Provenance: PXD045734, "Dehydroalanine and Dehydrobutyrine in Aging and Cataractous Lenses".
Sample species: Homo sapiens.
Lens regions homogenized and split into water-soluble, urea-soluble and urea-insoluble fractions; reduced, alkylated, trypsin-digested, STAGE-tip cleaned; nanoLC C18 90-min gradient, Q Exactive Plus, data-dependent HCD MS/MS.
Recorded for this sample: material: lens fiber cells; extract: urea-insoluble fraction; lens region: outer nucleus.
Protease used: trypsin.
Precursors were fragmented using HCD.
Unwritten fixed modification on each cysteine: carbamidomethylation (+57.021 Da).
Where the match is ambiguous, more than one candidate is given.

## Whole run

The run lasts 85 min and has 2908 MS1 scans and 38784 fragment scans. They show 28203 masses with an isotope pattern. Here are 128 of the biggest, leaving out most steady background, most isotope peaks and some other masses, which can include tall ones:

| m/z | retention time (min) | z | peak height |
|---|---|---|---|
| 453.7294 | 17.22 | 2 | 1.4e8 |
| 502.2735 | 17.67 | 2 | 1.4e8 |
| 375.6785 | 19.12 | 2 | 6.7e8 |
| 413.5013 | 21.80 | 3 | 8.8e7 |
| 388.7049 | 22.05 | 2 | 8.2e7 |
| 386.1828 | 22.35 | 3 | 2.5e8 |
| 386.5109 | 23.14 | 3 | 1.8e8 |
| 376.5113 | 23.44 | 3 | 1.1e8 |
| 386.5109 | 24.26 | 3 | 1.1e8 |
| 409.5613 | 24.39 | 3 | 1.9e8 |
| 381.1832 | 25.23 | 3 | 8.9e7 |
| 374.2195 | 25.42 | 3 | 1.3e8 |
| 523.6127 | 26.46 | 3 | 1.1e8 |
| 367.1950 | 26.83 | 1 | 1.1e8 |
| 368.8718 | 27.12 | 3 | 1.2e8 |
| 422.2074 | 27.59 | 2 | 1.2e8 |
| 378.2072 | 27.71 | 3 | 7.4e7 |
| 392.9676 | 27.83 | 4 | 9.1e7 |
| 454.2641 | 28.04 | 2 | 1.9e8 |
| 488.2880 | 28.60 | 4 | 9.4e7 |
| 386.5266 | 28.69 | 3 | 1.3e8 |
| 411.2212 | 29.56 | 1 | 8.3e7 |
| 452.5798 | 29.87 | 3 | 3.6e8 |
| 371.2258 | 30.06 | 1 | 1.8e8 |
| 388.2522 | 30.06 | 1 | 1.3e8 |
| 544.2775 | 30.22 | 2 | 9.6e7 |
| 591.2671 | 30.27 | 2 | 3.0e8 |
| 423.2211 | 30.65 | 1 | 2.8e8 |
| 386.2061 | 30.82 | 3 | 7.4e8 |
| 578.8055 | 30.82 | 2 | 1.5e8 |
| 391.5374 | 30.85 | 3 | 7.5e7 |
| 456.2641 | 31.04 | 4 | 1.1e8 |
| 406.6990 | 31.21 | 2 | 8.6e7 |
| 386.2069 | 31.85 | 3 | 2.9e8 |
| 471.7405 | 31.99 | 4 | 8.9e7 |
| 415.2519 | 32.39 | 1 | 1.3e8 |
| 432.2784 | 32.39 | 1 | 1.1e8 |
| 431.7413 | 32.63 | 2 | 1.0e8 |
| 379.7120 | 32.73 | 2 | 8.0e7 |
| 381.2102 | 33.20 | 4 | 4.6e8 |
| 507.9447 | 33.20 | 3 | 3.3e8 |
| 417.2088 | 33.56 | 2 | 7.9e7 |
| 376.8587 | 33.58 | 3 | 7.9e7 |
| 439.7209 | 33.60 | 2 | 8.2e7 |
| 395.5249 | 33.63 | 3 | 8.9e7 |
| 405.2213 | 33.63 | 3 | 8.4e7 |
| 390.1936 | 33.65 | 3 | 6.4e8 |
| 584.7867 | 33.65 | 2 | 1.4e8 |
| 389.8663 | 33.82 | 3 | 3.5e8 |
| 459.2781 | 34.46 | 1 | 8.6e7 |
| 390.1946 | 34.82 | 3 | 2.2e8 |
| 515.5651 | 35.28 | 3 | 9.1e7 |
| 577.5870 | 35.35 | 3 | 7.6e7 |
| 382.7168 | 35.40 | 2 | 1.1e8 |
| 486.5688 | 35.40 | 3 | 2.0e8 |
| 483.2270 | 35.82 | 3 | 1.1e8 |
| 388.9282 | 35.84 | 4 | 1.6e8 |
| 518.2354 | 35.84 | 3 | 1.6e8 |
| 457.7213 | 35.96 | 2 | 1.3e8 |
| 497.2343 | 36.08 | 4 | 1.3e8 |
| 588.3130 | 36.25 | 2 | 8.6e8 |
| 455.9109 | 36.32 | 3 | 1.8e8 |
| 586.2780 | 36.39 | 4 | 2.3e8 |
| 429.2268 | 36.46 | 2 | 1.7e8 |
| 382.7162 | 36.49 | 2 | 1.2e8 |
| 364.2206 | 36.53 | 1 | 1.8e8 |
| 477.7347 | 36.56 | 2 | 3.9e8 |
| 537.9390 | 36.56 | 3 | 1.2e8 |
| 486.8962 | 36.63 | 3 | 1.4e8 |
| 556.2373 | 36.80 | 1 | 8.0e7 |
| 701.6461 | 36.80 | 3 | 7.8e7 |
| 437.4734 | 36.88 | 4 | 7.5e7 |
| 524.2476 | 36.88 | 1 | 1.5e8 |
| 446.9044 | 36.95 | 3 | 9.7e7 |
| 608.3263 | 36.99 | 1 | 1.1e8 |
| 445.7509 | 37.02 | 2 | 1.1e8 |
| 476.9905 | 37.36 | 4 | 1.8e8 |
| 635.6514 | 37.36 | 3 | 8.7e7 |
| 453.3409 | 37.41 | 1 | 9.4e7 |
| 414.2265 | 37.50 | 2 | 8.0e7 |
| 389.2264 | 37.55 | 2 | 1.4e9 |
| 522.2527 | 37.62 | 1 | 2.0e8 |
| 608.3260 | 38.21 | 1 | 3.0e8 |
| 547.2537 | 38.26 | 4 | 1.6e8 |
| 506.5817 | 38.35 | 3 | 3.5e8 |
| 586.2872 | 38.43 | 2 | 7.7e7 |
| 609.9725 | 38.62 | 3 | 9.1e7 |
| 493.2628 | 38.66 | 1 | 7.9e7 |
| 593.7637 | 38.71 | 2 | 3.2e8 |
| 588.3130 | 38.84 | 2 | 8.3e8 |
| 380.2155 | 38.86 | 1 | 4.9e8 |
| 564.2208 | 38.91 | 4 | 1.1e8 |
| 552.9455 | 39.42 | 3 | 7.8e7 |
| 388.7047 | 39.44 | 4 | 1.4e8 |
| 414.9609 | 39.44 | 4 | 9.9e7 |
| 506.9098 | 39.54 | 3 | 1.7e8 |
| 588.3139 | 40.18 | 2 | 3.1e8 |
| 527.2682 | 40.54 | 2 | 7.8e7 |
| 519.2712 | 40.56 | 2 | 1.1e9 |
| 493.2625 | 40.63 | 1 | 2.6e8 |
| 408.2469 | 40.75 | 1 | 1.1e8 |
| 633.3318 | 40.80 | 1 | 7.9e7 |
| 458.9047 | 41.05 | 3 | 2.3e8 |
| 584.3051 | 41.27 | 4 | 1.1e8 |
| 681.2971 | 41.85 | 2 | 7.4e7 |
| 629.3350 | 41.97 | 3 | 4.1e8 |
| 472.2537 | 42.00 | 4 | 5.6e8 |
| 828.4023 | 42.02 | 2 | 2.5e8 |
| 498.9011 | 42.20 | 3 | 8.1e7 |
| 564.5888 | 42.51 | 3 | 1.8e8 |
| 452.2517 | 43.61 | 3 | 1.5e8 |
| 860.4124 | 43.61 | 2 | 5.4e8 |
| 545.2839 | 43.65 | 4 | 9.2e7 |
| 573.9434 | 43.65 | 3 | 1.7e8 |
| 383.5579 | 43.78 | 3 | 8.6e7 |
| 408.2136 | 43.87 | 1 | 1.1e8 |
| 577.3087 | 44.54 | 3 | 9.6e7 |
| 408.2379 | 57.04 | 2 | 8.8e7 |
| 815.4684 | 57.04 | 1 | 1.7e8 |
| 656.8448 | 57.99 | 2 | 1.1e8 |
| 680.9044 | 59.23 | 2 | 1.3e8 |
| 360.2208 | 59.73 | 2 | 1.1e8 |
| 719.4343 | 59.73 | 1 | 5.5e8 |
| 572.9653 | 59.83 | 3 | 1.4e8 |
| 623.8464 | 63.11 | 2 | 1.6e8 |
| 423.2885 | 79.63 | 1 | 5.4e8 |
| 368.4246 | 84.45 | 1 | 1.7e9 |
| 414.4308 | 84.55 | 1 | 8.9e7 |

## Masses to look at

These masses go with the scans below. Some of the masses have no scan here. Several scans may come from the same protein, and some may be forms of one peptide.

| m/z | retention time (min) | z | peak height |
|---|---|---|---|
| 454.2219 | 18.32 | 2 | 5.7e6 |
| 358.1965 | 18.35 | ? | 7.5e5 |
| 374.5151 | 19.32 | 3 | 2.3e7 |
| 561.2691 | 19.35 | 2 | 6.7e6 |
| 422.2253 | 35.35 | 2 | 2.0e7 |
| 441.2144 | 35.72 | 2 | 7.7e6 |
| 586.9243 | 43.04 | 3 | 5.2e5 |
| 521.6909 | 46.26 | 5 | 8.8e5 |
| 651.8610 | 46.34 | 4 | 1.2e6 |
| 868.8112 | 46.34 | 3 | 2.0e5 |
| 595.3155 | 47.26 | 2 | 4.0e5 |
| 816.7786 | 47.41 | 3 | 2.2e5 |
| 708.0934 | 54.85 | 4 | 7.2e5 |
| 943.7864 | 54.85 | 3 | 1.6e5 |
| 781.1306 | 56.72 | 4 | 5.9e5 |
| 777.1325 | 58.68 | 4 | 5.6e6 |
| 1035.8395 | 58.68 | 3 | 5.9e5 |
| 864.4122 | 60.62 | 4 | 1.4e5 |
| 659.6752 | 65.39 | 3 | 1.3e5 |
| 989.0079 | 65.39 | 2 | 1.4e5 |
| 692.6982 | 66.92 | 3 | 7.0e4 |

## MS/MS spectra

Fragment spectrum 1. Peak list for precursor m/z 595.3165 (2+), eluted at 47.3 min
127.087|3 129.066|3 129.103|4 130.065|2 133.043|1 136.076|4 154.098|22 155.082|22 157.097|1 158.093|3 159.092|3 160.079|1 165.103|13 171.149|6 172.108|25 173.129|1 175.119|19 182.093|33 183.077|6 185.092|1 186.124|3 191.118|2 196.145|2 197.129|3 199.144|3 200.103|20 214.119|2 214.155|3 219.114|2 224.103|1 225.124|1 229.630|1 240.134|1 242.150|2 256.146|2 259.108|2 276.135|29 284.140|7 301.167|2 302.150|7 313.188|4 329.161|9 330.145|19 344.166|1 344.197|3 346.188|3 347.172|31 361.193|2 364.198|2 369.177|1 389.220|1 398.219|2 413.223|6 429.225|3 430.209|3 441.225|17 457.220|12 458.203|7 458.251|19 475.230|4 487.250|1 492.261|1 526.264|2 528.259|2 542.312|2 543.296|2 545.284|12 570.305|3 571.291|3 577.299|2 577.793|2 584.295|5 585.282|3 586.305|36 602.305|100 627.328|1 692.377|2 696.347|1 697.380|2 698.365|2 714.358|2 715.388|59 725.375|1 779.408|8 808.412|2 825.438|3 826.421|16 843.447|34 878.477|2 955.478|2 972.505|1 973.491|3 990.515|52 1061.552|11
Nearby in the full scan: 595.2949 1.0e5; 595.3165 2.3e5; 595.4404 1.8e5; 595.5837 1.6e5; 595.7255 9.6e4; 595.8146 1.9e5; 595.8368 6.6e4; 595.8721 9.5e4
Proposed peptide: QAFQIGSPWR 90%
Source protein: Aldehyde dehydrogenase 1A1 (ALDH1A1, P00352)
Explained peaks: 175.119 (y1), 458.251 (y3), 545.284 (y4), 602.305 (y5), 715.388 (y6), 843.447 (y7), 990.515 (y8), 1061.552 (y9), 200.103 (b2), 347.172 (b3), 475.230 (b4), 158.093 (y1-NH3), 441.225 (y3-NH3), 528.259 (y4-NH3), 584.295 (y5-H2O), 585.282 (y5-NH3), 697.380 (y6-H2O), 698.365 (y6-NH3), 825.438 (y7-H2O), 826.421 (y7-NH3), 413.223 (y7-H2O^2), 972.505 (y8-H2O), 973.491 (y8-NH3), 487.250 (y8-NH3^2), 182.093 (b2-H2O), 183.077 (b2-NH3), 329.161 (b3-H2O), 330.145 (b3-NH3), 457.220 (b4-H2O), 458.203 (b4-NH3), 570.305 (b5-H2O), 571.291 (b5-NH3), 627.328 (b6-H2O), 714.358 (b7-H2O), 172.108 (a2), 586.305 (precursor-H2O^2), 157.097 (internal-SP-CO), 185.092 (internal-SP), 191.118 (internal-AF-CO), 214.155 (internal-QI-CO), 219.114 (internal-AF), 242.150 (internal-QI), 256.146 (internal-PW-CO), 276.135 (internal-FQ), 284.140 (internal-PW), 389.220 (internal-FQI), 159.092 (imm W)

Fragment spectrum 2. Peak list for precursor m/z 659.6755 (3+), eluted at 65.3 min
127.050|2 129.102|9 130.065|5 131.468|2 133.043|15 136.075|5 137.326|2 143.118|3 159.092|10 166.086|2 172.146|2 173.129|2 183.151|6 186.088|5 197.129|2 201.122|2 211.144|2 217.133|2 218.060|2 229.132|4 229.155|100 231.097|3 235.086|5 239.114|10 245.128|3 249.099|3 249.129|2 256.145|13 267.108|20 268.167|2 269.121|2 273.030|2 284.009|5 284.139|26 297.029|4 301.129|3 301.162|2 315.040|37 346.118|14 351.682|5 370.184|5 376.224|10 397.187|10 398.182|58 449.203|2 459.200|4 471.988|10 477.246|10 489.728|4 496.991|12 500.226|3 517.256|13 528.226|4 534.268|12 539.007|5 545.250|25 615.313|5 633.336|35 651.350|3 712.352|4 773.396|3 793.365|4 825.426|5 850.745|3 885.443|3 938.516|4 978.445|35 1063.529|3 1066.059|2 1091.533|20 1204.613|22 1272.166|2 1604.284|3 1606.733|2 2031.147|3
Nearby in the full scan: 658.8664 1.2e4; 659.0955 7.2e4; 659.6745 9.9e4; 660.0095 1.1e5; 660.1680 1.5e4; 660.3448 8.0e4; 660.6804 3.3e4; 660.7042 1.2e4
Proposed peptide: HEPIGVCGQIIPWNFPL 99%
Source protein: Aldehyde dehydrogenase 1A1 (ALDH1A1, P00352) (or a close relative)
Explained peaks: 229.155 (y2), 376.224 (y3), 773.396 (y6), 267.108 (b2), 477.246 (b4), 534.268 (b5), 633.336 (b6), 793.365 (b7), 397.187 (b7^2), 978.445 (b9), 489.728 (b9^2), 1091.533 (b10), 1204.613 (b11), 211.144 (y2-H2O), 249.099 (b2-H2O), 239.114 (a2), 186.088 (internal-GQ), 217.133 (internal-FP-CO), 218.060 (internal-CG), 245.128 (internal-FP), 256.145 (internal-PW-CO), 268.167 (internal-PIG), 284.139 (internal-PW), 301.129 (internal-WN), 346.118 (internal-CGQ), 398.182 (internal-PWN), 459.200 (internal-CGQI), 545.250 (internal-PWNF), 133.043 (imm C(cam)), 159.092 (imm W)

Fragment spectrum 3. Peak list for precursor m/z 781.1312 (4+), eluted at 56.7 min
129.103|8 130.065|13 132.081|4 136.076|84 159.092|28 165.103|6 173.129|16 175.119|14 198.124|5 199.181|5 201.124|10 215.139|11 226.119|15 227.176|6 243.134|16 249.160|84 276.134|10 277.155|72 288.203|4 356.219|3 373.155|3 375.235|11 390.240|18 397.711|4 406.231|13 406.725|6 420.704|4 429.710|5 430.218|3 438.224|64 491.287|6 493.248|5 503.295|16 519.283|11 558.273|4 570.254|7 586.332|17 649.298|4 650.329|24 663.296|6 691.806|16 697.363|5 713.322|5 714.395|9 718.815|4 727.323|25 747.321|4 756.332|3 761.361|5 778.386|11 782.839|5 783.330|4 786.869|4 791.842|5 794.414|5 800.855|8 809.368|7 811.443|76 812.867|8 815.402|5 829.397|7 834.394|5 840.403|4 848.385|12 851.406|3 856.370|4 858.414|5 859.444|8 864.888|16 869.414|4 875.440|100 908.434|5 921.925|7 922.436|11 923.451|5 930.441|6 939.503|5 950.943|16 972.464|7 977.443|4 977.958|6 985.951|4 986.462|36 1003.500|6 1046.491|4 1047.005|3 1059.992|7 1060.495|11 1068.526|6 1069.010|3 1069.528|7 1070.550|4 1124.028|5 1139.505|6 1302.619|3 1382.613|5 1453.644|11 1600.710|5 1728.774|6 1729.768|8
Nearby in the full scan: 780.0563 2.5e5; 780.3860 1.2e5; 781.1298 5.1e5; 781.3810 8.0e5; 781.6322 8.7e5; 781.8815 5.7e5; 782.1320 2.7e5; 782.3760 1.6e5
Proposed peptide: YLLEPGDFRHWNEWGAFQPQM[Oxidation]QSLR 99%
Source protein: Beta-crystallin B1 (CRYBB1, P53674)
Explained peaks: 175.119 (y1), 288.203 (y2), 375.235 (y3), 503.295 (y4), 650.329 (y5), 778.386 (y6), 875.440 (y7), 438.224 (y7^2), 1003.500 (y8), 277.155 (b2), 390.240 (b3), 519.283 (b4), 829.397 (b13^2), 922.436 (b14^2), 950.943 (b15^2), 986.462 (b16^2), 1059.992 (b17^2), 1124.028 (b18^2), 586.332 (y5-CH4SO), 714.395 (y6-CH4SO), 761.361 (y6-NH3), 811.443 (y7-CH4SO), 858.414 (y7-NH3), 429.710 (y7-NH3^2), 939.503 (y8-CH4SO), 493.248 (y8-H2O^2), 249.160 (a2), 491.287 (a4), 173.129 (internal-SL-CO), 198.124 (internal-QP-CO), 199.181 (internal-LL-CO), 201.124 (internal-SL), 215.139 (internal-LE-CO), 226.119 (internal-QP), 227.176 (internal-LL), 243.134 (internal-LE), 276.134 (internal-FQ), 356.219 (internal-LLE), 373.155 (internal-PQM[Oxidation]), 136.076 (imm Y), 159.092 (imm W), 1060.495 (b17^2 isotope)

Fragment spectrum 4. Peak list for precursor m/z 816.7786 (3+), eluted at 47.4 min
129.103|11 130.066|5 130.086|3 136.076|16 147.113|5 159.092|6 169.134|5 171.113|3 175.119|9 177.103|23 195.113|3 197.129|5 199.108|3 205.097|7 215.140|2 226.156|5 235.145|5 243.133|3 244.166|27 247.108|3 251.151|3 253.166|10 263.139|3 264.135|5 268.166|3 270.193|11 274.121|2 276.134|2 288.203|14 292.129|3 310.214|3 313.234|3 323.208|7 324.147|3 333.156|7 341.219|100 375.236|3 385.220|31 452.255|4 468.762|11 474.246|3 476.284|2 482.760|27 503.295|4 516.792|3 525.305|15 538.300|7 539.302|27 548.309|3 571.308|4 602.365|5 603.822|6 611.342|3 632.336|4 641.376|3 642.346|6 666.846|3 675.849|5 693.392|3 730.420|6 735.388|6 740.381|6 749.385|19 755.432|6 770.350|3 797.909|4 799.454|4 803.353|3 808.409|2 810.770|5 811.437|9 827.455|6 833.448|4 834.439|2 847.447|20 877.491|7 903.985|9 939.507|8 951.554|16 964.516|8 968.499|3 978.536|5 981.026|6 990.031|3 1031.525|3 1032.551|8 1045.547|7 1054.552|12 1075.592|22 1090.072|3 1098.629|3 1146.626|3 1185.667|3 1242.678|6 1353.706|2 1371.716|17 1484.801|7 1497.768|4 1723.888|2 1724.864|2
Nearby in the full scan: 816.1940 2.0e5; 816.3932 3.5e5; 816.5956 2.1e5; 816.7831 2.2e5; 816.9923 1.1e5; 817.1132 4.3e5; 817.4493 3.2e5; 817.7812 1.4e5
Proposed peptide: LRDKQWHLEGSFPVLATEPPK 99%
Source protein: Beta-crystallin B1 (CRYBB1, P53674)
Explained peaks: 147.113 (y1), 244.166 (y2), 341.219 (y3), 171.113 (y3^2), 571.308 (y5), 642.346 (y6), 755.432 (y7), 951.554 (y9), 476.284 (y9^2), 1098.629 (y10), 1242.678 (y12), 1371.716 (y13), 1484.801 (y14), 811.437 (y15^2), 968.499 (y17^2), 1032.551 (y18^2), 1090.072 (y19^2), 270.193 (b2), 385.220 (b3), 641.376 (b5), 827.455 (b6), 964.516 (b7), 482.760 (b7^2), 539.302 (b8^2), 603.822 (b9^2), 632.336 (b10^2), 675.849 (b11^2), 1497.768 (b12), 749.385 (b12^2), 797.909 (b13^2), 847.447 (b14^2), 903.985 (b15^2), 939.507 (b16^2), 990.031 (b17^2), 1054.552 (b18^2), 129.103 (y1-H2O), 130.086 (y1-NH3), 226.156 (y2-H2O), 323.208 (y3-H2O), 452.255 (y4-H2O), 1353.706 (y13-H2O), 253.166 (b2-NH3), 474.246 (b7-NH3^2), 666.846 (b11-H2O^2), 740.381 (b12-H2O^2), 981.026 (b17-H2O^2), 1045.547 (b18-H2O^2), 799.454 (a6), 810.770 (precursor-H2O^3), 169.134 (internal-PV-CO), 195.113 (internal-PP), 197.129 (internal-PV), 215.140 (internal-LE-CO), 243.133 (internal-LE), 251.151 (internal-HL), 274.121 (internal-GSF-H2O), 292.129 (internal-GSF), 310.214 (internal-PVL), 324.147 (internal-WH), 611.342 (internal-PVLATE), 159.092 (imm W)

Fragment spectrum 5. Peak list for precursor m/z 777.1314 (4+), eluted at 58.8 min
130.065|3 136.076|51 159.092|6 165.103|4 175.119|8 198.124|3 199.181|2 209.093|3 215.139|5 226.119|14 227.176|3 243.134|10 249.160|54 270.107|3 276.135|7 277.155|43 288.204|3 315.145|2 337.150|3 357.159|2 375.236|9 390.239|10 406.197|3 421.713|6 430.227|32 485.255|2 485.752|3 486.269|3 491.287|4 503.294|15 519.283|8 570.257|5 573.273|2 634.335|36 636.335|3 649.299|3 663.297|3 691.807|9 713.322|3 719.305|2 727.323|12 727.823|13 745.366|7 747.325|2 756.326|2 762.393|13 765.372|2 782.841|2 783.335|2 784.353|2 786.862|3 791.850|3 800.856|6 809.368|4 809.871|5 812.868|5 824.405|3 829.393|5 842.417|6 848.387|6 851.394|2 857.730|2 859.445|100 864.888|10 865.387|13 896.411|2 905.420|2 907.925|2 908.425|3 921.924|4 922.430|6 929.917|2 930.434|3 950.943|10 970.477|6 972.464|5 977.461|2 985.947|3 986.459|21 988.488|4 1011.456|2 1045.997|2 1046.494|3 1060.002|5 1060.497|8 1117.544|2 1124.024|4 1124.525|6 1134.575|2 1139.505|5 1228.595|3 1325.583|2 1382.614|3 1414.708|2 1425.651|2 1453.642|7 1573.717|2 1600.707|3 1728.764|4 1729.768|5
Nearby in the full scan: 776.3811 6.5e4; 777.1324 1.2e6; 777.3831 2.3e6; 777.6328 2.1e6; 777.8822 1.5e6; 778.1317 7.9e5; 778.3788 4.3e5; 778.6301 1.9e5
Relative to scan 3, this peptide measures about 16.00 Da lighter. The peaks in common include scan 3's b15^2, b16^2, b17^2, b18^2, y1, y2, y3 and y4. Moved by the same mass, divided by the ion's charge: scan 3's y5 to 634.335, y6 to 762.393, y7 to 859.445, y7^2 to 430.227.
Proposed peptide: YLLEPGDFRHWNEWGAFQPQMQSLR 99%
Source protein: Beta-crystallin B1 (CRYBB1, P53674)
Explained peaks: 175.119 (y1), 288.204 (y2), 375.236 (y3), 503.294 (y4), 634.335 (y5), 762.393 (y6), 859.445 (y7), 430.227 (y7^2), 1134.575 (y9), 277.155 (b2), 390.239 (b3), 519.283 (b4), 829.393 (b13^2), 922.430 (b14^2), 950.943 (b15^2), 986.459 (b16^2), 1060.002 (b17^2), 1124.024 (b18^2), 486.269 (y4-NH3), 745.366 (y6-NH3), 842.417 (y7-NH3), 421.713 (y7-NH3^2), 970.477 (y8-NH3), 485.255 (y8-H2O^2), 1117.544 (y9-NH3), 930.434 (y15-H2O^2), 977.461 (b16-H2O^2), 249.160 (a2), 491.287 (a4), 198.124 (internal-QP-CO), 199.181 (internal-LL-CO), 215.139 (internal-LE-CO), 226.119 (internal-QP), 227.176 (internal-LL), 243.134 (internal-LE), 270.107 (internal-PGD), 276.135 (internal-FQ), 315.145 (internal-WGA), 357.159 (internal-PQM), 136.076 (imm Y), 159.092 (imm W), 1060.497 (b17^2 isotope), 1124.525 (b18^2 isotope)

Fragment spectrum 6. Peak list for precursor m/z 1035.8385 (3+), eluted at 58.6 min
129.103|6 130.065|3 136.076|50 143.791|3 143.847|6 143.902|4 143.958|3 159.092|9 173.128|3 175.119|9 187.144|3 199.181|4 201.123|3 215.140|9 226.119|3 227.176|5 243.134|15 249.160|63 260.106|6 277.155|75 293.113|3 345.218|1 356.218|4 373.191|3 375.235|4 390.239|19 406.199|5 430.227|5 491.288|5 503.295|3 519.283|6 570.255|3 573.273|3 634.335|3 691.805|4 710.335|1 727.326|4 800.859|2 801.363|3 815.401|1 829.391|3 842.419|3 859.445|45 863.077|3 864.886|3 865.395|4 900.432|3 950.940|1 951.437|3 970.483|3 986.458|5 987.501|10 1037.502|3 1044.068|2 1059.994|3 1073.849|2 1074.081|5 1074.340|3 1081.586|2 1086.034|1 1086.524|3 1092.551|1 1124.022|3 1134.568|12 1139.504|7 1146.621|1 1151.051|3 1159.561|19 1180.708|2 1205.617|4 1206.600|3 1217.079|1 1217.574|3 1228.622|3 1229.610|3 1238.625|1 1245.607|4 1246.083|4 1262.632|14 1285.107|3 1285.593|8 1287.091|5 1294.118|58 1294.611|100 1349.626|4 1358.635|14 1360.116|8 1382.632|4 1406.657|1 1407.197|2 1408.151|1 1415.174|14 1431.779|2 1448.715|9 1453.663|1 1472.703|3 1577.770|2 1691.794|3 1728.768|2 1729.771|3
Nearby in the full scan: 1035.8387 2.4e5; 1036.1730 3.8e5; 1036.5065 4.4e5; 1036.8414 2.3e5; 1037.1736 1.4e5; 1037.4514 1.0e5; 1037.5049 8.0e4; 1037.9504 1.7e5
Same neutral mass as scan 5, at another charge and at about the same time. The peaks in common include that scan's b18^2, y1, y3, y4, y5, y7, y7^2 and y9.
Proposed peptide: YLLEPGDFRHWNEWGAFQPQMQSLR 99%
Source protein: Beta-crystallin B1 (CRYBB1, P53674)
Explained peaks: 175.119 (y1), 375.235 (y3), 503.295 (y4), 634.335 (y5), 859.445 (y7), 430.227 (y7^2), 987.501 (y8), 1134.568 (y9), 1205.617 (y10), 1262.632 (y11), 1448.715 (y12), 1577.770 (y13), 1691.794 (y14), 1086.034 (y17^2), 1159.561 (y18^2), 1217.079 (y19^2), 1294.118 (y21^2), 1358.635 (y22^2), 1415.174 (y23^2), 277.155 (b2), 390.239 (b3), 519.283 (b4), 1228.622 (b10), 829.391 (b13^2), 950.940 (b15^2), 986.458 (b16^2), 1059.994 (b17^2), 1124.022 (b18^2), 373.191 (y6-NH3^2), 842.419 (y7-NH3), 970.483 (y8-NH3), 1245.607 (y11-NH3), 1151.051 (y18-NH3^2), 1285.107 (y21-H2O^2), 1285.593 (y21-NH3^2), 1349.626 (y22-H2O^2), 1406.657 (y23-NH3^2), 249.160 (a2), 491.288 (a4), 173.128 (internal-SL-CO), 199.181 (internal-LL-CO), 201.123 (internal-SL), 215.140 (internal-LE-CO), 226.119 (internal-QP), 227.176 (internal-LL), 243.134 (internal-LE), 260.106 (internal-QM), 356.218 (internal-LLE), 710.335 (internal-PGDFRH), 136.076 (imm Y), 159.092 (imm W), 951.437 (b15^2 isotope), 1217.574 (y19^2 isotope), 1294.611 (y21^2 isotope)

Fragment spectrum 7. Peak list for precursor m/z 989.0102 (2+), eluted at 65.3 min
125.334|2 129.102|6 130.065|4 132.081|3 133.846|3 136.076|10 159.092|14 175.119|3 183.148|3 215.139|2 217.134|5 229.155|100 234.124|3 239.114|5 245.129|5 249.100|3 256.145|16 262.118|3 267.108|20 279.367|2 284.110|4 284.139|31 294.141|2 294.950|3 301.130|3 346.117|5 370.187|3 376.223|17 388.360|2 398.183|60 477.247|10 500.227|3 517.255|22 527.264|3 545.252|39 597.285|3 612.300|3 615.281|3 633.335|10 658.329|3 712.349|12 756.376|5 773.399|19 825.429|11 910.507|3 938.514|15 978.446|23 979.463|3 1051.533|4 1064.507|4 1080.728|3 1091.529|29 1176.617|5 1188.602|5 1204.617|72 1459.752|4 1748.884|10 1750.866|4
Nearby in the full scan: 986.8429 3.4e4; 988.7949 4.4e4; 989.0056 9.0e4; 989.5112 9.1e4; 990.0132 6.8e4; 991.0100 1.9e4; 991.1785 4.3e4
Same neutral mass as scan 2, at another charge and at about the same time. Shared peaks include that scan's b4, b6, b9, b10, b11, y2, y3 and y6.
Proposed peptide: HEPIGVCGQIIPWNFPL 99%
Source protein: Aldehyde dehydrogenase 1A1 (ALDH1A1, P00352) (or a close relative)
Explained peaks: 229.155 (y2), 376.223 (y3), 773.399 (y6), 267.108 (b2), 477.247 (b4), 633.335 (b6), 978.446 (b9), 1091.529 (b10), 1204.617 (b11), 756.376 (y6-NH3), 249.100 (b2-H2O), 239.114 (a2), 1176.617 (a11), 217.134 (internal-FP-CO), 234.124 (internal-NF-CO), 245.129 (internal-FP), 256.145 (internal-PW-CO), 262.118 (internal-NF), 284.139 (internal-PW), 301.130 (internal-WN), 346.117 (internal-CGQ), 398.183 (internal-PWN), 527.264 (internal-PIGVC), 545.252 (internal-PWNF), 159.092 (imm W)

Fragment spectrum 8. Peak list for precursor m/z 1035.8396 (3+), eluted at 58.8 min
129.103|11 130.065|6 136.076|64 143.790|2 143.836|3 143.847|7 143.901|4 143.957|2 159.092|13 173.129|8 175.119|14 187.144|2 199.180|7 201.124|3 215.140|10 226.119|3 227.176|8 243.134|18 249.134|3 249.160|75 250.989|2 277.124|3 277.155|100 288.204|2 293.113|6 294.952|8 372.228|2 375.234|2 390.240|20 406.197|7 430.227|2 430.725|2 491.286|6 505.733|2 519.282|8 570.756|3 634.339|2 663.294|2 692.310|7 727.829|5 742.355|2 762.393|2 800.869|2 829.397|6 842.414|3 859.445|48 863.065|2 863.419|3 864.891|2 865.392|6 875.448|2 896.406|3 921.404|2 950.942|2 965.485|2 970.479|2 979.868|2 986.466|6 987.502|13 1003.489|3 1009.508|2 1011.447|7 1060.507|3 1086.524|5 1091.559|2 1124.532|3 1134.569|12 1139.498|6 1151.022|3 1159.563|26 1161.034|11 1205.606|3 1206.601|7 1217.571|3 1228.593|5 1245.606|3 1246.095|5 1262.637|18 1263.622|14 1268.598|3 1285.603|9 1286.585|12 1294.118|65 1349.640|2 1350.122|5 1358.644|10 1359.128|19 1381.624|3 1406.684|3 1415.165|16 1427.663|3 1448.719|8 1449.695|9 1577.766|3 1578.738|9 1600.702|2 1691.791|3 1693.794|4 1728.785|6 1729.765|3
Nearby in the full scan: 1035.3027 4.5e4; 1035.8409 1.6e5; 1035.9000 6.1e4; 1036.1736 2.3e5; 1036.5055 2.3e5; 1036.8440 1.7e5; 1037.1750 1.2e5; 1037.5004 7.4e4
The same neutral mass as scan 5, in a different charge state and at about the same time. Shared peaks include scan 5's y1, y2, y3, y5, y6, y7, y7^2 and y9.
Proposed peptide: YLLEPGDFRHWNEWGAFQPQMQSLR 99%
Source protein: Beta-crystallin B1 (CRYBB1, P53674)
Explained peaks: 175.119 (y1), 288.204 (y2), 375.234 (y3), 634.339 (y5), 762.393 (y6), 859.445 (y7), 430.227 (y7^2), 987.502 (y8), 1134.569 (y9), 1205.606 (y10), 1262.637 (y11), 1448.719 (y12), 1577.766 (y13), 1691.791 (y14), 1159.563 (y18^2), 1294.118 (y21^2), 1358.644 (y22^2), 1415.165 (y23^2), 277.155 (b2), 390.240 (b3), 519.282 (b4), 1091.559 (b9), 1228.593 (b10), 829.397 (b13^2), 950.942 (b15^2), 986.466 (b16^2), 842.414 (y7-NH3), 970.479 (y8-NH3), 1245.606 (y11-NH3), 1151.022 (y18-NH3^2), 1285.603 (y21-NH3^2), 1349.640 (y22-H2O^2), 1350.122 (y22-NH3^2), 1406.684 (y23-NH3^2), 372.228 (b3-H2O), 249.160 (a2), 491.286 (a4), 173.129 (internal-SL-CO), 199.180 (internal-LL-CO), 201.124 (internal-SL), 215.140 (internal-LE-CO), 226.119 (internal-QP), 227.176 (internal-LL), 243.134 (internal-LE), 136.076 (imm Y), 159.092 (imm W), 430.725 (y7^2 isotope)

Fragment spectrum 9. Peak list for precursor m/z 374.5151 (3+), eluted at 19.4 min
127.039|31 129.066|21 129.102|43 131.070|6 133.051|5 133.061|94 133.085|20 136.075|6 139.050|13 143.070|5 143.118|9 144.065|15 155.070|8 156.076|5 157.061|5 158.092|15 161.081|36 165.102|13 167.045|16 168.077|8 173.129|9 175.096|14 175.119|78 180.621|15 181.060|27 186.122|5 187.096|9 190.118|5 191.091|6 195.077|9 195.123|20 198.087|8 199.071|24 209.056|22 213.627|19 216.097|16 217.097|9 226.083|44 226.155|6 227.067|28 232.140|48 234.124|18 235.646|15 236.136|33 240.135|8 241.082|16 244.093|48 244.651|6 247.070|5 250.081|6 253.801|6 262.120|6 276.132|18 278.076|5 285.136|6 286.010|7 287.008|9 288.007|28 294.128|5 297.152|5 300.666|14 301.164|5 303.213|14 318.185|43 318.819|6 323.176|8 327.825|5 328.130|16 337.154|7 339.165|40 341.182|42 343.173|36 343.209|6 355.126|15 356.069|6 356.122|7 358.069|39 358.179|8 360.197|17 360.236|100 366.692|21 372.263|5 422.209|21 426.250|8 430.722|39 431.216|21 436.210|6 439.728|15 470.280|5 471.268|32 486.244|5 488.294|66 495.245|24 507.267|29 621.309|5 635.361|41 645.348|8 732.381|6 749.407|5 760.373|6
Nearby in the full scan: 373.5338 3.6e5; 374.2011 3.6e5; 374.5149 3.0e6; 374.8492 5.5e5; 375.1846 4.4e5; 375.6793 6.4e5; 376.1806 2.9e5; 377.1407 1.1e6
Proposed peptide: DQENFQGKR 99%
Source protein: Beta-crystallin A3 (CRYBA1, P05813)
Explained peaks: 175.119 (y1), 303.213 (y2), 360.236 (y3), 180.621 (y3^2), 488.294 (y4), 244.651 (y4^2), 635.361 (y5), 318.185 (y5^2), 749.407 (y6), 439.728 (y7^2), 244.093 (b2), 158.092 (y1-NH3), 343.209 (y3-NH3), 470.280 (y4-H2O), 471.268 (y4-NH3), 236.136 (y4-NH3^2), 732.381 (y6-NH3), 366.692 (y6-NH3^2), 430.722 (y7-H2O^2), 431.216 (y7-NH3^2), 495.245 (y8-NH3^2), 226.083 (b2-H2O), 227.067 (b2-NH3), 355.126 (b3-H2O), 216.097 (a2)

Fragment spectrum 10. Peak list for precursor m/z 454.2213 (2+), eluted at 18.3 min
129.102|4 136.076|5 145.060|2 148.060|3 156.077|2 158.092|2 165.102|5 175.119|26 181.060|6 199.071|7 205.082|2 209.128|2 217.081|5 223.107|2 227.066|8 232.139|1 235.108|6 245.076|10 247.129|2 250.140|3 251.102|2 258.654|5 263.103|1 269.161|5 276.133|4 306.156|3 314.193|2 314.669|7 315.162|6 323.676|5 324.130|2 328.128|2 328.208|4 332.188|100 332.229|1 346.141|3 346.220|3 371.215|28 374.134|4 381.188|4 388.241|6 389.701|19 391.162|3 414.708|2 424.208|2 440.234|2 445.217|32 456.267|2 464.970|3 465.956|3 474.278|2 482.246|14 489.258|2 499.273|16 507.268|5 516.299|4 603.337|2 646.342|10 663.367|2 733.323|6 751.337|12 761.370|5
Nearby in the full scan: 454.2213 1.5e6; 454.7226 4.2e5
Proposed peptide: EDFQGRR 99%
Source protein: Beta-crystallin A2 (CRYBA2, P53672)
Explained peaks: 175.119 (y1), 388.241 (y3), 516.299 (y4), 258.654 (y4^2), 663.367 (y5), 332.188 (y5^2), 389.701 (y6^2), 245.076 (b2), 733.323 (b6), 158.092 (y1-NH3), 314.193 (y2-NH3), 371.215 (y3-NH3), 499.273 (y4-NH3), 250.140 (y4-NH3^2), 646.342 (y5-NH3), 323.676 (y5-NH3^2), 761.370 (y6-NH3), 381.188 (y6-NH3^2), 227.066 (b2-H2O), 374.134 (b3-H2O), 217.081 (a2), 445.217 (precursor-H2O^2), 235.108 (internal-DF-CO), 263.103 (internal-DF), 276.133 (internal-FQ), 391.162 (internal-DFQ), 489.258 (internal-FQGR)

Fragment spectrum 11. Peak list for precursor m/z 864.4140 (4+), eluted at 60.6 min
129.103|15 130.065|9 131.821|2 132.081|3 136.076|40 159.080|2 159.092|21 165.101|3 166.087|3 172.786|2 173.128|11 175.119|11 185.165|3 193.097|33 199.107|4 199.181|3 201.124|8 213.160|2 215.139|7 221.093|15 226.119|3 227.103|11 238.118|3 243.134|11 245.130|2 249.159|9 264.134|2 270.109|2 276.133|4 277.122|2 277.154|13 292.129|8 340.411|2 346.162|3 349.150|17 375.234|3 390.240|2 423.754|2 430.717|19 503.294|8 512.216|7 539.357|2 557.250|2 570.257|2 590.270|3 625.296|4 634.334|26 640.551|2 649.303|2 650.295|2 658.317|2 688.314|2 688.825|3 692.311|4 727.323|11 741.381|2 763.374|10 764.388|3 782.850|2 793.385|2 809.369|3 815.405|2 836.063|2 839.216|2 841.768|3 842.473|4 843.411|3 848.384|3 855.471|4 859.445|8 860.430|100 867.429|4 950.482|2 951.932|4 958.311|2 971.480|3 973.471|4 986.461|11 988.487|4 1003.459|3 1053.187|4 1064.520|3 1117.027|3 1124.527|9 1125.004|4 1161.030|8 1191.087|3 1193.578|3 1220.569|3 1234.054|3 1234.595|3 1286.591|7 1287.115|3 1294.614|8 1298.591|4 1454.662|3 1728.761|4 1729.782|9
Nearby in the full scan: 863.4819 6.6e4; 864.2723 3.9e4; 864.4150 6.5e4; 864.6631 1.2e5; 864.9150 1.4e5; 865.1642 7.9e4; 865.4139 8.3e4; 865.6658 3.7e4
Against scan 8, the neutral mass is about 349.13 Da heavier. The peaks in common include that scan's y1, y3 and y5.
Proposed peptide: GYQYLLEPGDFRHWNEWGAFQPQ[Deamidated]MQSLR 98%
Source protein: Beta-crystallin B1 (CRYBB1, P53674)
Explained peaks: 175.119 (y1), 375.234 (y3), 503.294 (y4), 634.334 (y5), 763.374 (y6), 860.430 (y7), 430.717 (y7^2), 988.487 (y8), 1294.614 (y21^2), 221.093 (b2), 349.150 (b3), 512.216 (b4), 625.296 (b5), 867.429 (b7), 1003.459 (b16^2), 1125.004 (b18^2), 1234.054 (b20^2), 843.411 (y7-NH3), 193.097 (a2), 173.128 (internal-SL-CO), 199.107 (internal-EP-CO), 201.124 (internal-SL), 215.139 (internal-LE-CO), 226.119 (internal-QP), 227.103 (internal-EP), 243.134 (internal-LE), 249.159 (internal-YL-CO), 264.134 (internal-YQ-CO), 270.109 (internal-PGD), 276.133 (internal-FQ), 277.154 (internal-YL), 292.129 (internal-YQ), 390.240 (internal-YLL), 136.076 (imm Y), 159.092 (imm W)

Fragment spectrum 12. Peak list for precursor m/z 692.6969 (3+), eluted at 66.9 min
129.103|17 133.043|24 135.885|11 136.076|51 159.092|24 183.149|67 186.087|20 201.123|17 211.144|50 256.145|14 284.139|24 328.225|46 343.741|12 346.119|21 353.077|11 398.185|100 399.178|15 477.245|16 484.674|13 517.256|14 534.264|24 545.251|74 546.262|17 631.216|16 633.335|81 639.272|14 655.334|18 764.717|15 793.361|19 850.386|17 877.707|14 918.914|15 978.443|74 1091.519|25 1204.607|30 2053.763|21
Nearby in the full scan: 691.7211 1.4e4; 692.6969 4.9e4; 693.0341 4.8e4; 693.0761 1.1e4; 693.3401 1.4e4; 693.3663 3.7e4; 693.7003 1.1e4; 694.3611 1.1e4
Compared with scan 7, this peptide measures about 99.06 Da heavier. Recurring here: that scan's b4, b6, b9, b10 and b11. Moved by the same mass: that scan's y2 to 328.225 (y3 here).
Proposed peptide: HEPIGVCGQIIPWNFPLV 99%
Source protein: Aldehyde dehydrogenase 1A1 (ALDH1A1, P00352)
Explained peaks: 328.225 (y3), 477.245 (b4), 534.264 (b5), 633.335 (b6), 793.361 (b7), 850.386 (b8), 978.443 (b9), 1091.519 (b10), 546.262 (b10^2), 1204.607 (b11), 346.119 (internal-CGQ), 545.251 (internal-PWNF), 133.043 (imm C(cam)), 159.092 (imm W)

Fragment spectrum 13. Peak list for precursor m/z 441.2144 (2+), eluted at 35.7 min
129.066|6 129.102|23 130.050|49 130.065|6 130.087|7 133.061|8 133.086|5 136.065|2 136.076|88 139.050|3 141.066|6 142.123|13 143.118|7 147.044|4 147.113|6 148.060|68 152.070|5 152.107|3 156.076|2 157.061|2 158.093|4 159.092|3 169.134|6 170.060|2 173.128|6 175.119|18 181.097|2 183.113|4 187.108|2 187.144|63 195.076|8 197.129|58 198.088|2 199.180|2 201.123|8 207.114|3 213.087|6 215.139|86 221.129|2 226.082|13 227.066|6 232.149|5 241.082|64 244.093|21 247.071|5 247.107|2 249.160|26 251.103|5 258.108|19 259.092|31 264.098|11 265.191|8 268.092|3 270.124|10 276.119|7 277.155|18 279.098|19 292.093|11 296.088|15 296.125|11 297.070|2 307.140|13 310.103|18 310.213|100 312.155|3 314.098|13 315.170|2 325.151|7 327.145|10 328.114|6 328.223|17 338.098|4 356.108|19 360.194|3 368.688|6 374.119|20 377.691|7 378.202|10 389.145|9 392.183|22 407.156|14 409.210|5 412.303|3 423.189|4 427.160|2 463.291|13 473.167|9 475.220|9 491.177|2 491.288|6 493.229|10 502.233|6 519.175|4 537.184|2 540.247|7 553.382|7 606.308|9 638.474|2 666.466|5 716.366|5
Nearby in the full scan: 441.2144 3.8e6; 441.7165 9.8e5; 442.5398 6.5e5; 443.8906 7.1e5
Proposed peptide: ITIYDQE 95%
Source protein: Beta-crystallin A3 (CRYBA1, P05813)
Explained peaks: 148.060 (y1), 276.119 (y2), 215.139 (b2), 328.223 (b3), 491.288 (b4), 606.308 (b5), 130.050 (y1-H2O), 258.108 (y2-H2O), 259.092 (y2-NH3), 374.119 (y3-NH3), 537.184 (y4-NH3), 197.129 (b2-H2O), 310.213 (b3-H2O), 716.366 (b6-H2O), 187.144 (a2), 463.291 (a4), 244.093 (internal-DQ), 249.160 (internal-IY-CO), 251.103 (internal-YD-CO), 277.155 (internal-IY), 279.098 (internal-YD), 360.194 (internal-TIY-H2O), 378.202 (internal-TIY), 392.183 (internal-IYD), 407.156 (internal-YDQ), 493.229 (internal-TIYD), 136.076 (imm Y)

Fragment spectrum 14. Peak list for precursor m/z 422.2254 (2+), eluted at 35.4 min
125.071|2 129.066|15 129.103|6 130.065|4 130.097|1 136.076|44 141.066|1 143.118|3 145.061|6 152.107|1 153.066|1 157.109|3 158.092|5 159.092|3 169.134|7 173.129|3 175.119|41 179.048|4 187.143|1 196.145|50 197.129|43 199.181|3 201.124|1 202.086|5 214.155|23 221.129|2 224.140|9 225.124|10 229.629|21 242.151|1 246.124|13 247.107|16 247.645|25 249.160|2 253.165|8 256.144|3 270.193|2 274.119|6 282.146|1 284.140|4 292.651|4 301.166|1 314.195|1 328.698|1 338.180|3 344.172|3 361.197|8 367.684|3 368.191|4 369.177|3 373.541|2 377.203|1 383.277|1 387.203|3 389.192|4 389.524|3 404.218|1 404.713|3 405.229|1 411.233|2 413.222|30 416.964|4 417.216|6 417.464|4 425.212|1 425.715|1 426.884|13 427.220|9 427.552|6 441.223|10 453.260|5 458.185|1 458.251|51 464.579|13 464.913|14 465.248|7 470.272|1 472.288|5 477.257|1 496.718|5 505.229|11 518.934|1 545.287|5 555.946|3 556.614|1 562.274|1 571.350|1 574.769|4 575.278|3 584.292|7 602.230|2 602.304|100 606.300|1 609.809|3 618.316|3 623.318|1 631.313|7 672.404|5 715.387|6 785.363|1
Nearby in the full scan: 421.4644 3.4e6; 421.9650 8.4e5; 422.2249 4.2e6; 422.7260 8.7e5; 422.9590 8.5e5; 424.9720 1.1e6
Compared with scan 1, this peptide measures about 346.18 Da lighter. Shared peaks include scan 1's y1, y3, y4, y5 and y6.
Proposed peptide: QIGSPWR 98%
Source protein: Aldehyde dehydrogenase 1A1 (ALDH1A1, P00352) (or a close relative)
Explained peaks: 175.119 (y1), 361.197 (y2), 458.251 (y3), 545.287 (y4), 602.304 (y5), 715.387 (y6), 242.151 (b2), 157.109 (y1-H2O), 158.092 (y1-NH3), 344.172 (y2-NH3), 441.223 (y3-NH3), 584.292 (y5-H2O), 292.651 (y5-H2O^2), 224.140 (b2-H2O), 225.124 (b2-NH3), 282.146 (b3-NH3), 368.191 (b4-H2O), 369.177 (b4-NH3), 465.248 (b5-H2O), 214.155 (a2), 413.222 (precursor-H2O^2), 145.061 (internal-GS), 256.144 (internal-PW-CO), 284.140 (internal-PW), 159.092 (imm W)

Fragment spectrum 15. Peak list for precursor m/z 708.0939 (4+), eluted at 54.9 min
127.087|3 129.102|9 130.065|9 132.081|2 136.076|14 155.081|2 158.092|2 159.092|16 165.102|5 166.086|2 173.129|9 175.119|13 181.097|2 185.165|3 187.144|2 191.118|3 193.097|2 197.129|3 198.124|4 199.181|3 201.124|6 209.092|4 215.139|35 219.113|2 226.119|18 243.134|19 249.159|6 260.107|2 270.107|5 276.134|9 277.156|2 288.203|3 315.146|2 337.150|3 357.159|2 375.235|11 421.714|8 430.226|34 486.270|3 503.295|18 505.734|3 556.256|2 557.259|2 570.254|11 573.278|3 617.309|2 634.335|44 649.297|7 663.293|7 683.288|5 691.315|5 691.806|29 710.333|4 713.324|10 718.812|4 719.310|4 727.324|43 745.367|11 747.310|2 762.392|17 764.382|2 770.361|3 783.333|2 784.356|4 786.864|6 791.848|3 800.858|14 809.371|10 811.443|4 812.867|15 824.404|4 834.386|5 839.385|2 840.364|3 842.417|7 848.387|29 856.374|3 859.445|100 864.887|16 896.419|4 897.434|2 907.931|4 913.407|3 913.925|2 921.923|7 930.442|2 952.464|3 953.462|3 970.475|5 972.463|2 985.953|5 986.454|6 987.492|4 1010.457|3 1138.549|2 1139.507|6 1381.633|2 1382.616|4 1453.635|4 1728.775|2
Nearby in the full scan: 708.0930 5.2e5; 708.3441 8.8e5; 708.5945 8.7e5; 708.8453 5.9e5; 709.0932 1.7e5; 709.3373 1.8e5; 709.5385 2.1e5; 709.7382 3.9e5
Compared with scan 6, this peptide measures about 276.15 Da lighter. The peaks in common include that scan's y1, y3, y4, y5, y7 and y7^2. Shifted by that mass, divided by the ion's charge: scan 6's b4 to 243.134 (b2 here), b10 to 952.464 (b8 here), b13^2 to 691.315 (b11^2 here), b15^2 to 812.867 (b13^2 here), b16^2 to 848.387 (b14^2 here).
Proposed peptide: LEPGDFRHWNEWGAFQPQMQSLR 99%
Source protein: Beta-crystallin B1 (CRYBB1, P53674)
Explained peaks: 175.119 (y1), 288.203 (y2), 375.235 (y3), 503.295 (y4), 634.335 (y5), 762.392 (y6), 859.445 (y7), 430.226 (y7^2), 243.134 (b2), 952.464 (b8), 1138.549 (b9), 1381.633 (b11), 691.315 (b11^2), 784.356 (b12^2), 812.867 (b13^2), 848.387 (b14^2), 921.923 (b15^2), 985.953 (b16^2), 158.092 (y1-NH3), 486.270 (y4-NH3), 617.309 (y5-NH3), 745.367 (y6-NH3), 842.417 (y7-NH3), 421.714 (y7-NH3^2), 970.475 (y8-NH3), 930.442 (y15-H2O^2), 839.385 (b14-H2O^2), 913.407 (b15-NH3^2), 215.139 (a2), 127.087 (internal-PG-CO), 155.081 (internal-PG), 173.129 (internal-SL-CO), 191.118 (internal-AF-CO), 198.124 (internal-QP-CO), 201.124 (internal-SL), 219.113 (internal-AF), 226.119 (internal-QP), 260.107 (internal-QM), 270.107 (internal-PGD), 276.134 (internal-FQ), 315.146 (internal-WGA), 357.159 (internal-PQM), 573.278 (internal-PGDFR), 710.333 (internal-PGDFRH), 159.092 (imm W), 953.462 (b8 isotope), 986.454 (b16^2 isotope)

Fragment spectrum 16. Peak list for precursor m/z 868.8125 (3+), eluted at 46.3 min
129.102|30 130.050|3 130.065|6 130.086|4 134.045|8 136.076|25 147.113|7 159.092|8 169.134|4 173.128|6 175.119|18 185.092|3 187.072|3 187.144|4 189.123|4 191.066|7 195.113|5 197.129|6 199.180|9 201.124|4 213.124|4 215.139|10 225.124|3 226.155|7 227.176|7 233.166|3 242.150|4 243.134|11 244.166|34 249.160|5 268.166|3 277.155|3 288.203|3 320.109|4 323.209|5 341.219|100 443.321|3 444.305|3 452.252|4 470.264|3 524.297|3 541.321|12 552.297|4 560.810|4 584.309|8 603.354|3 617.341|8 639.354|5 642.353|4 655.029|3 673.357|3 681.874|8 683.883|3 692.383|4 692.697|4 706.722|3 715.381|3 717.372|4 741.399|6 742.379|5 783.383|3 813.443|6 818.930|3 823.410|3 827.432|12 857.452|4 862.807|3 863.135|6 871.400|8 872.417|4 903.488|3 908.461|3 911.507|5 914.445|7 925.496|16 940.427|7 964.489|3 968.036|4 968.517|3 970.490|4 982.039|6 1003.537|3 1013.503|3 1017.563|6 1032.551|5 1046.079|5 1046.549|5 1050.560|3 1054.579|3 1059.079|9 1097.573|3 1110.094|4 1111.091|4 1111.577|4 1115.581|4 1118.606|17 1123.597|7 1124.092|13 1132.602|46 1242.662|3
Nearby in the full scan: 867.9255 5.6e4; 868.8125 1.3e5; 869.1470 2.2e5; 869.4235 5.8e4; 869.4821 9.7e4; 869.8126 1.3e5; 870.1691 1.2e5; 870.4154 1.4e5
Relative to scan 4, this peptide measures about 156.10 Da heavier. The peaks in common include that scan's y1, y2, y3, y6 and y18^2. Moved by the same mass, divided by the ion's charge: scan 4's b3 to 541.321 (b4 here), b7^2 to 560.810 (b8^2 here), b9^2 to 681.874 (b10^2 here), b12^2 to 827.432 (b13^2 here), b14^2 to 925.496 (b15^2 here).
Proposed peptide: RLRDKQWHLEGSFPVLATEPPK 99%
Source protein: Beta-crystallin B1 (CRYBB1, P53674)
Explained peaks: 147.113 (y1), 244.166 (y2), 341.219 (y3), 470.264 (y4), 642.353 (y6), 1032.551 (y18^2), 541.321 (b4), 560.810 (b8^2), 681.874 (b10^2), 827.432 (b13^2), 925.496 (b15^2), 982.039 (b16^2), 1017.563 (b17^2), 1132.602 (b19^2), 129.102 (y1-H2O), 130.086 (y1-NH3), 226.155 (y2-H2O), 323.209 (y3-H2O), 452.252 (y4-H2O), 277.155 (y5-H2O^2), 524.297 (b4-NH3), 552.297 (b8-NH3^2), 673.357 (b10-NH3^2), 818.930 (b13-NH3^2), 1059.079 (b18-H2O^2), 1123.597 (b19-H2O^2), 1124.092 (b19-NH3^2), 862.807 (precursor-H2O^3), 863.135 (precursor-NH3^3), 169.134 (internal-PV-CO), 187.072 (internal-EG), 195.113 (internal-PP), 197.129 (internal-PV), 215.139 (internal-LE-CO), 225.124 (internal-LE-H2O), 243.134 (internal-LE), 159.092 (imm W)

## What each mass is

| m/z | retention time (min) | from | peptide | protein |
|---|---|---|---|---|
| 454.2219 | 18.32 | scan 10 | EDFQGRR | CRYBA2 |
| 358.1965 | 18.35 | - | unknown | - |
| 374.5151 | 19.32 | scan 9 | DQENFQGKR | CRYBA1 |
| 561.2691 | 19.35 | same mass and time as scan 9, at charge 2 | DQENFQGKR | CRYBA1 |
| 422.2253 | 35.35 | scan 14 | QIGSPWR | ALDH1A1 (or a close relative) |
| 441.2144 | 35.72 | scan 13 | ITIYDQE | CRYBA1 |
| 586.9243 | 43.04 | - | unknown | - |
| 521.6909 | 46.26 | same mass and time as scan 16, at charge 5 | RLRDKQWHLEGSFPVLATEPPK | CRYBB1 |
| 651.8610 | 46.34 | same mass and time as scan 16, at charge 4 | RLRDKQWHLEGSFPVLATEPPK | CRYBB1 |
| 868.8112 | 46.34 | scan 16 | RLRDKQWHLEGSFPVLATEPPK | CRYBB1 |
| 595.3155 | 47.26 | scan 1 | QAFQIGSPWR | ALDH1A1 |
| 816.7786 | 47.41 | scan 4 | LRDKQWHLEGSFPVLATEPPK | CRYBB1 |
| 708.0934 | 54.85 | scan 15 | LEPGDFRHWNEWGAFQPQMQSLR | CRYBB1 |
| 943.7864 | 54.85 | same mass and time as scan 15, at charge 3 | LEPGDFRHWNEWGAFQPQMQSLR | CRYBB1 |
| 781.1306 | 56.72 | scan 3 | YLLEPGDFRHWNEWGAFQPQM[Oxidation]QSLR | CRYBB1 |
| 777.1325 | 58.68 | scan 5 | YLLEPGDFRHWNEWGAFQPQMQSLR | CRYBB1 |
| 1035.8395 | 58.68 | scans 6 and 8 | YLLEPGDFRHWNEWGAFQPQMQSLR | CRYBB1 |
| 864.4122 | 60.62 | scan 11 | GYQYLLEPGDFRHWNEWGAFQPQ[Deamidated]MQSLR | CRYBB1 |
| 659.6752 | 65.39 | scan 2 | HEPIGVCGQIIPWNFPL | ALDH1A1 (or a close relative) |
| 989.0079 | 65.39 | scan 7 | HEPIGVCGQIIPWNFPL | ALDH1A1 (or a close relative) |
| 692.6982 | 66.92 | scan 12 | HEPIGVCGQIIPWNFPLV | ALDH1A1 |

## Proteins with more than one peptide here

- Scans 1, 2, 7, 12 and 14: 4 peptides of Aldehyde dehydrogenase 1A1 (ALDH1A1, P00352). These scans cover residues 69-78 and 157-174 of its 501 residues. 2 of the peptides could also come from a close relative.
- Scans 3, 4, 5, 6, 8, 11, 15 and 16: 5 peptides of Beta-crystallin B1 (CRYBB1, P53674). These scans cover residues 203-252 of its 252 residues.
- Scans 9 and 13: 2 peptides of Beta-crystallin A3 (CRYBA1, P05813). These scans cover residues 33-45 of its 215 residues.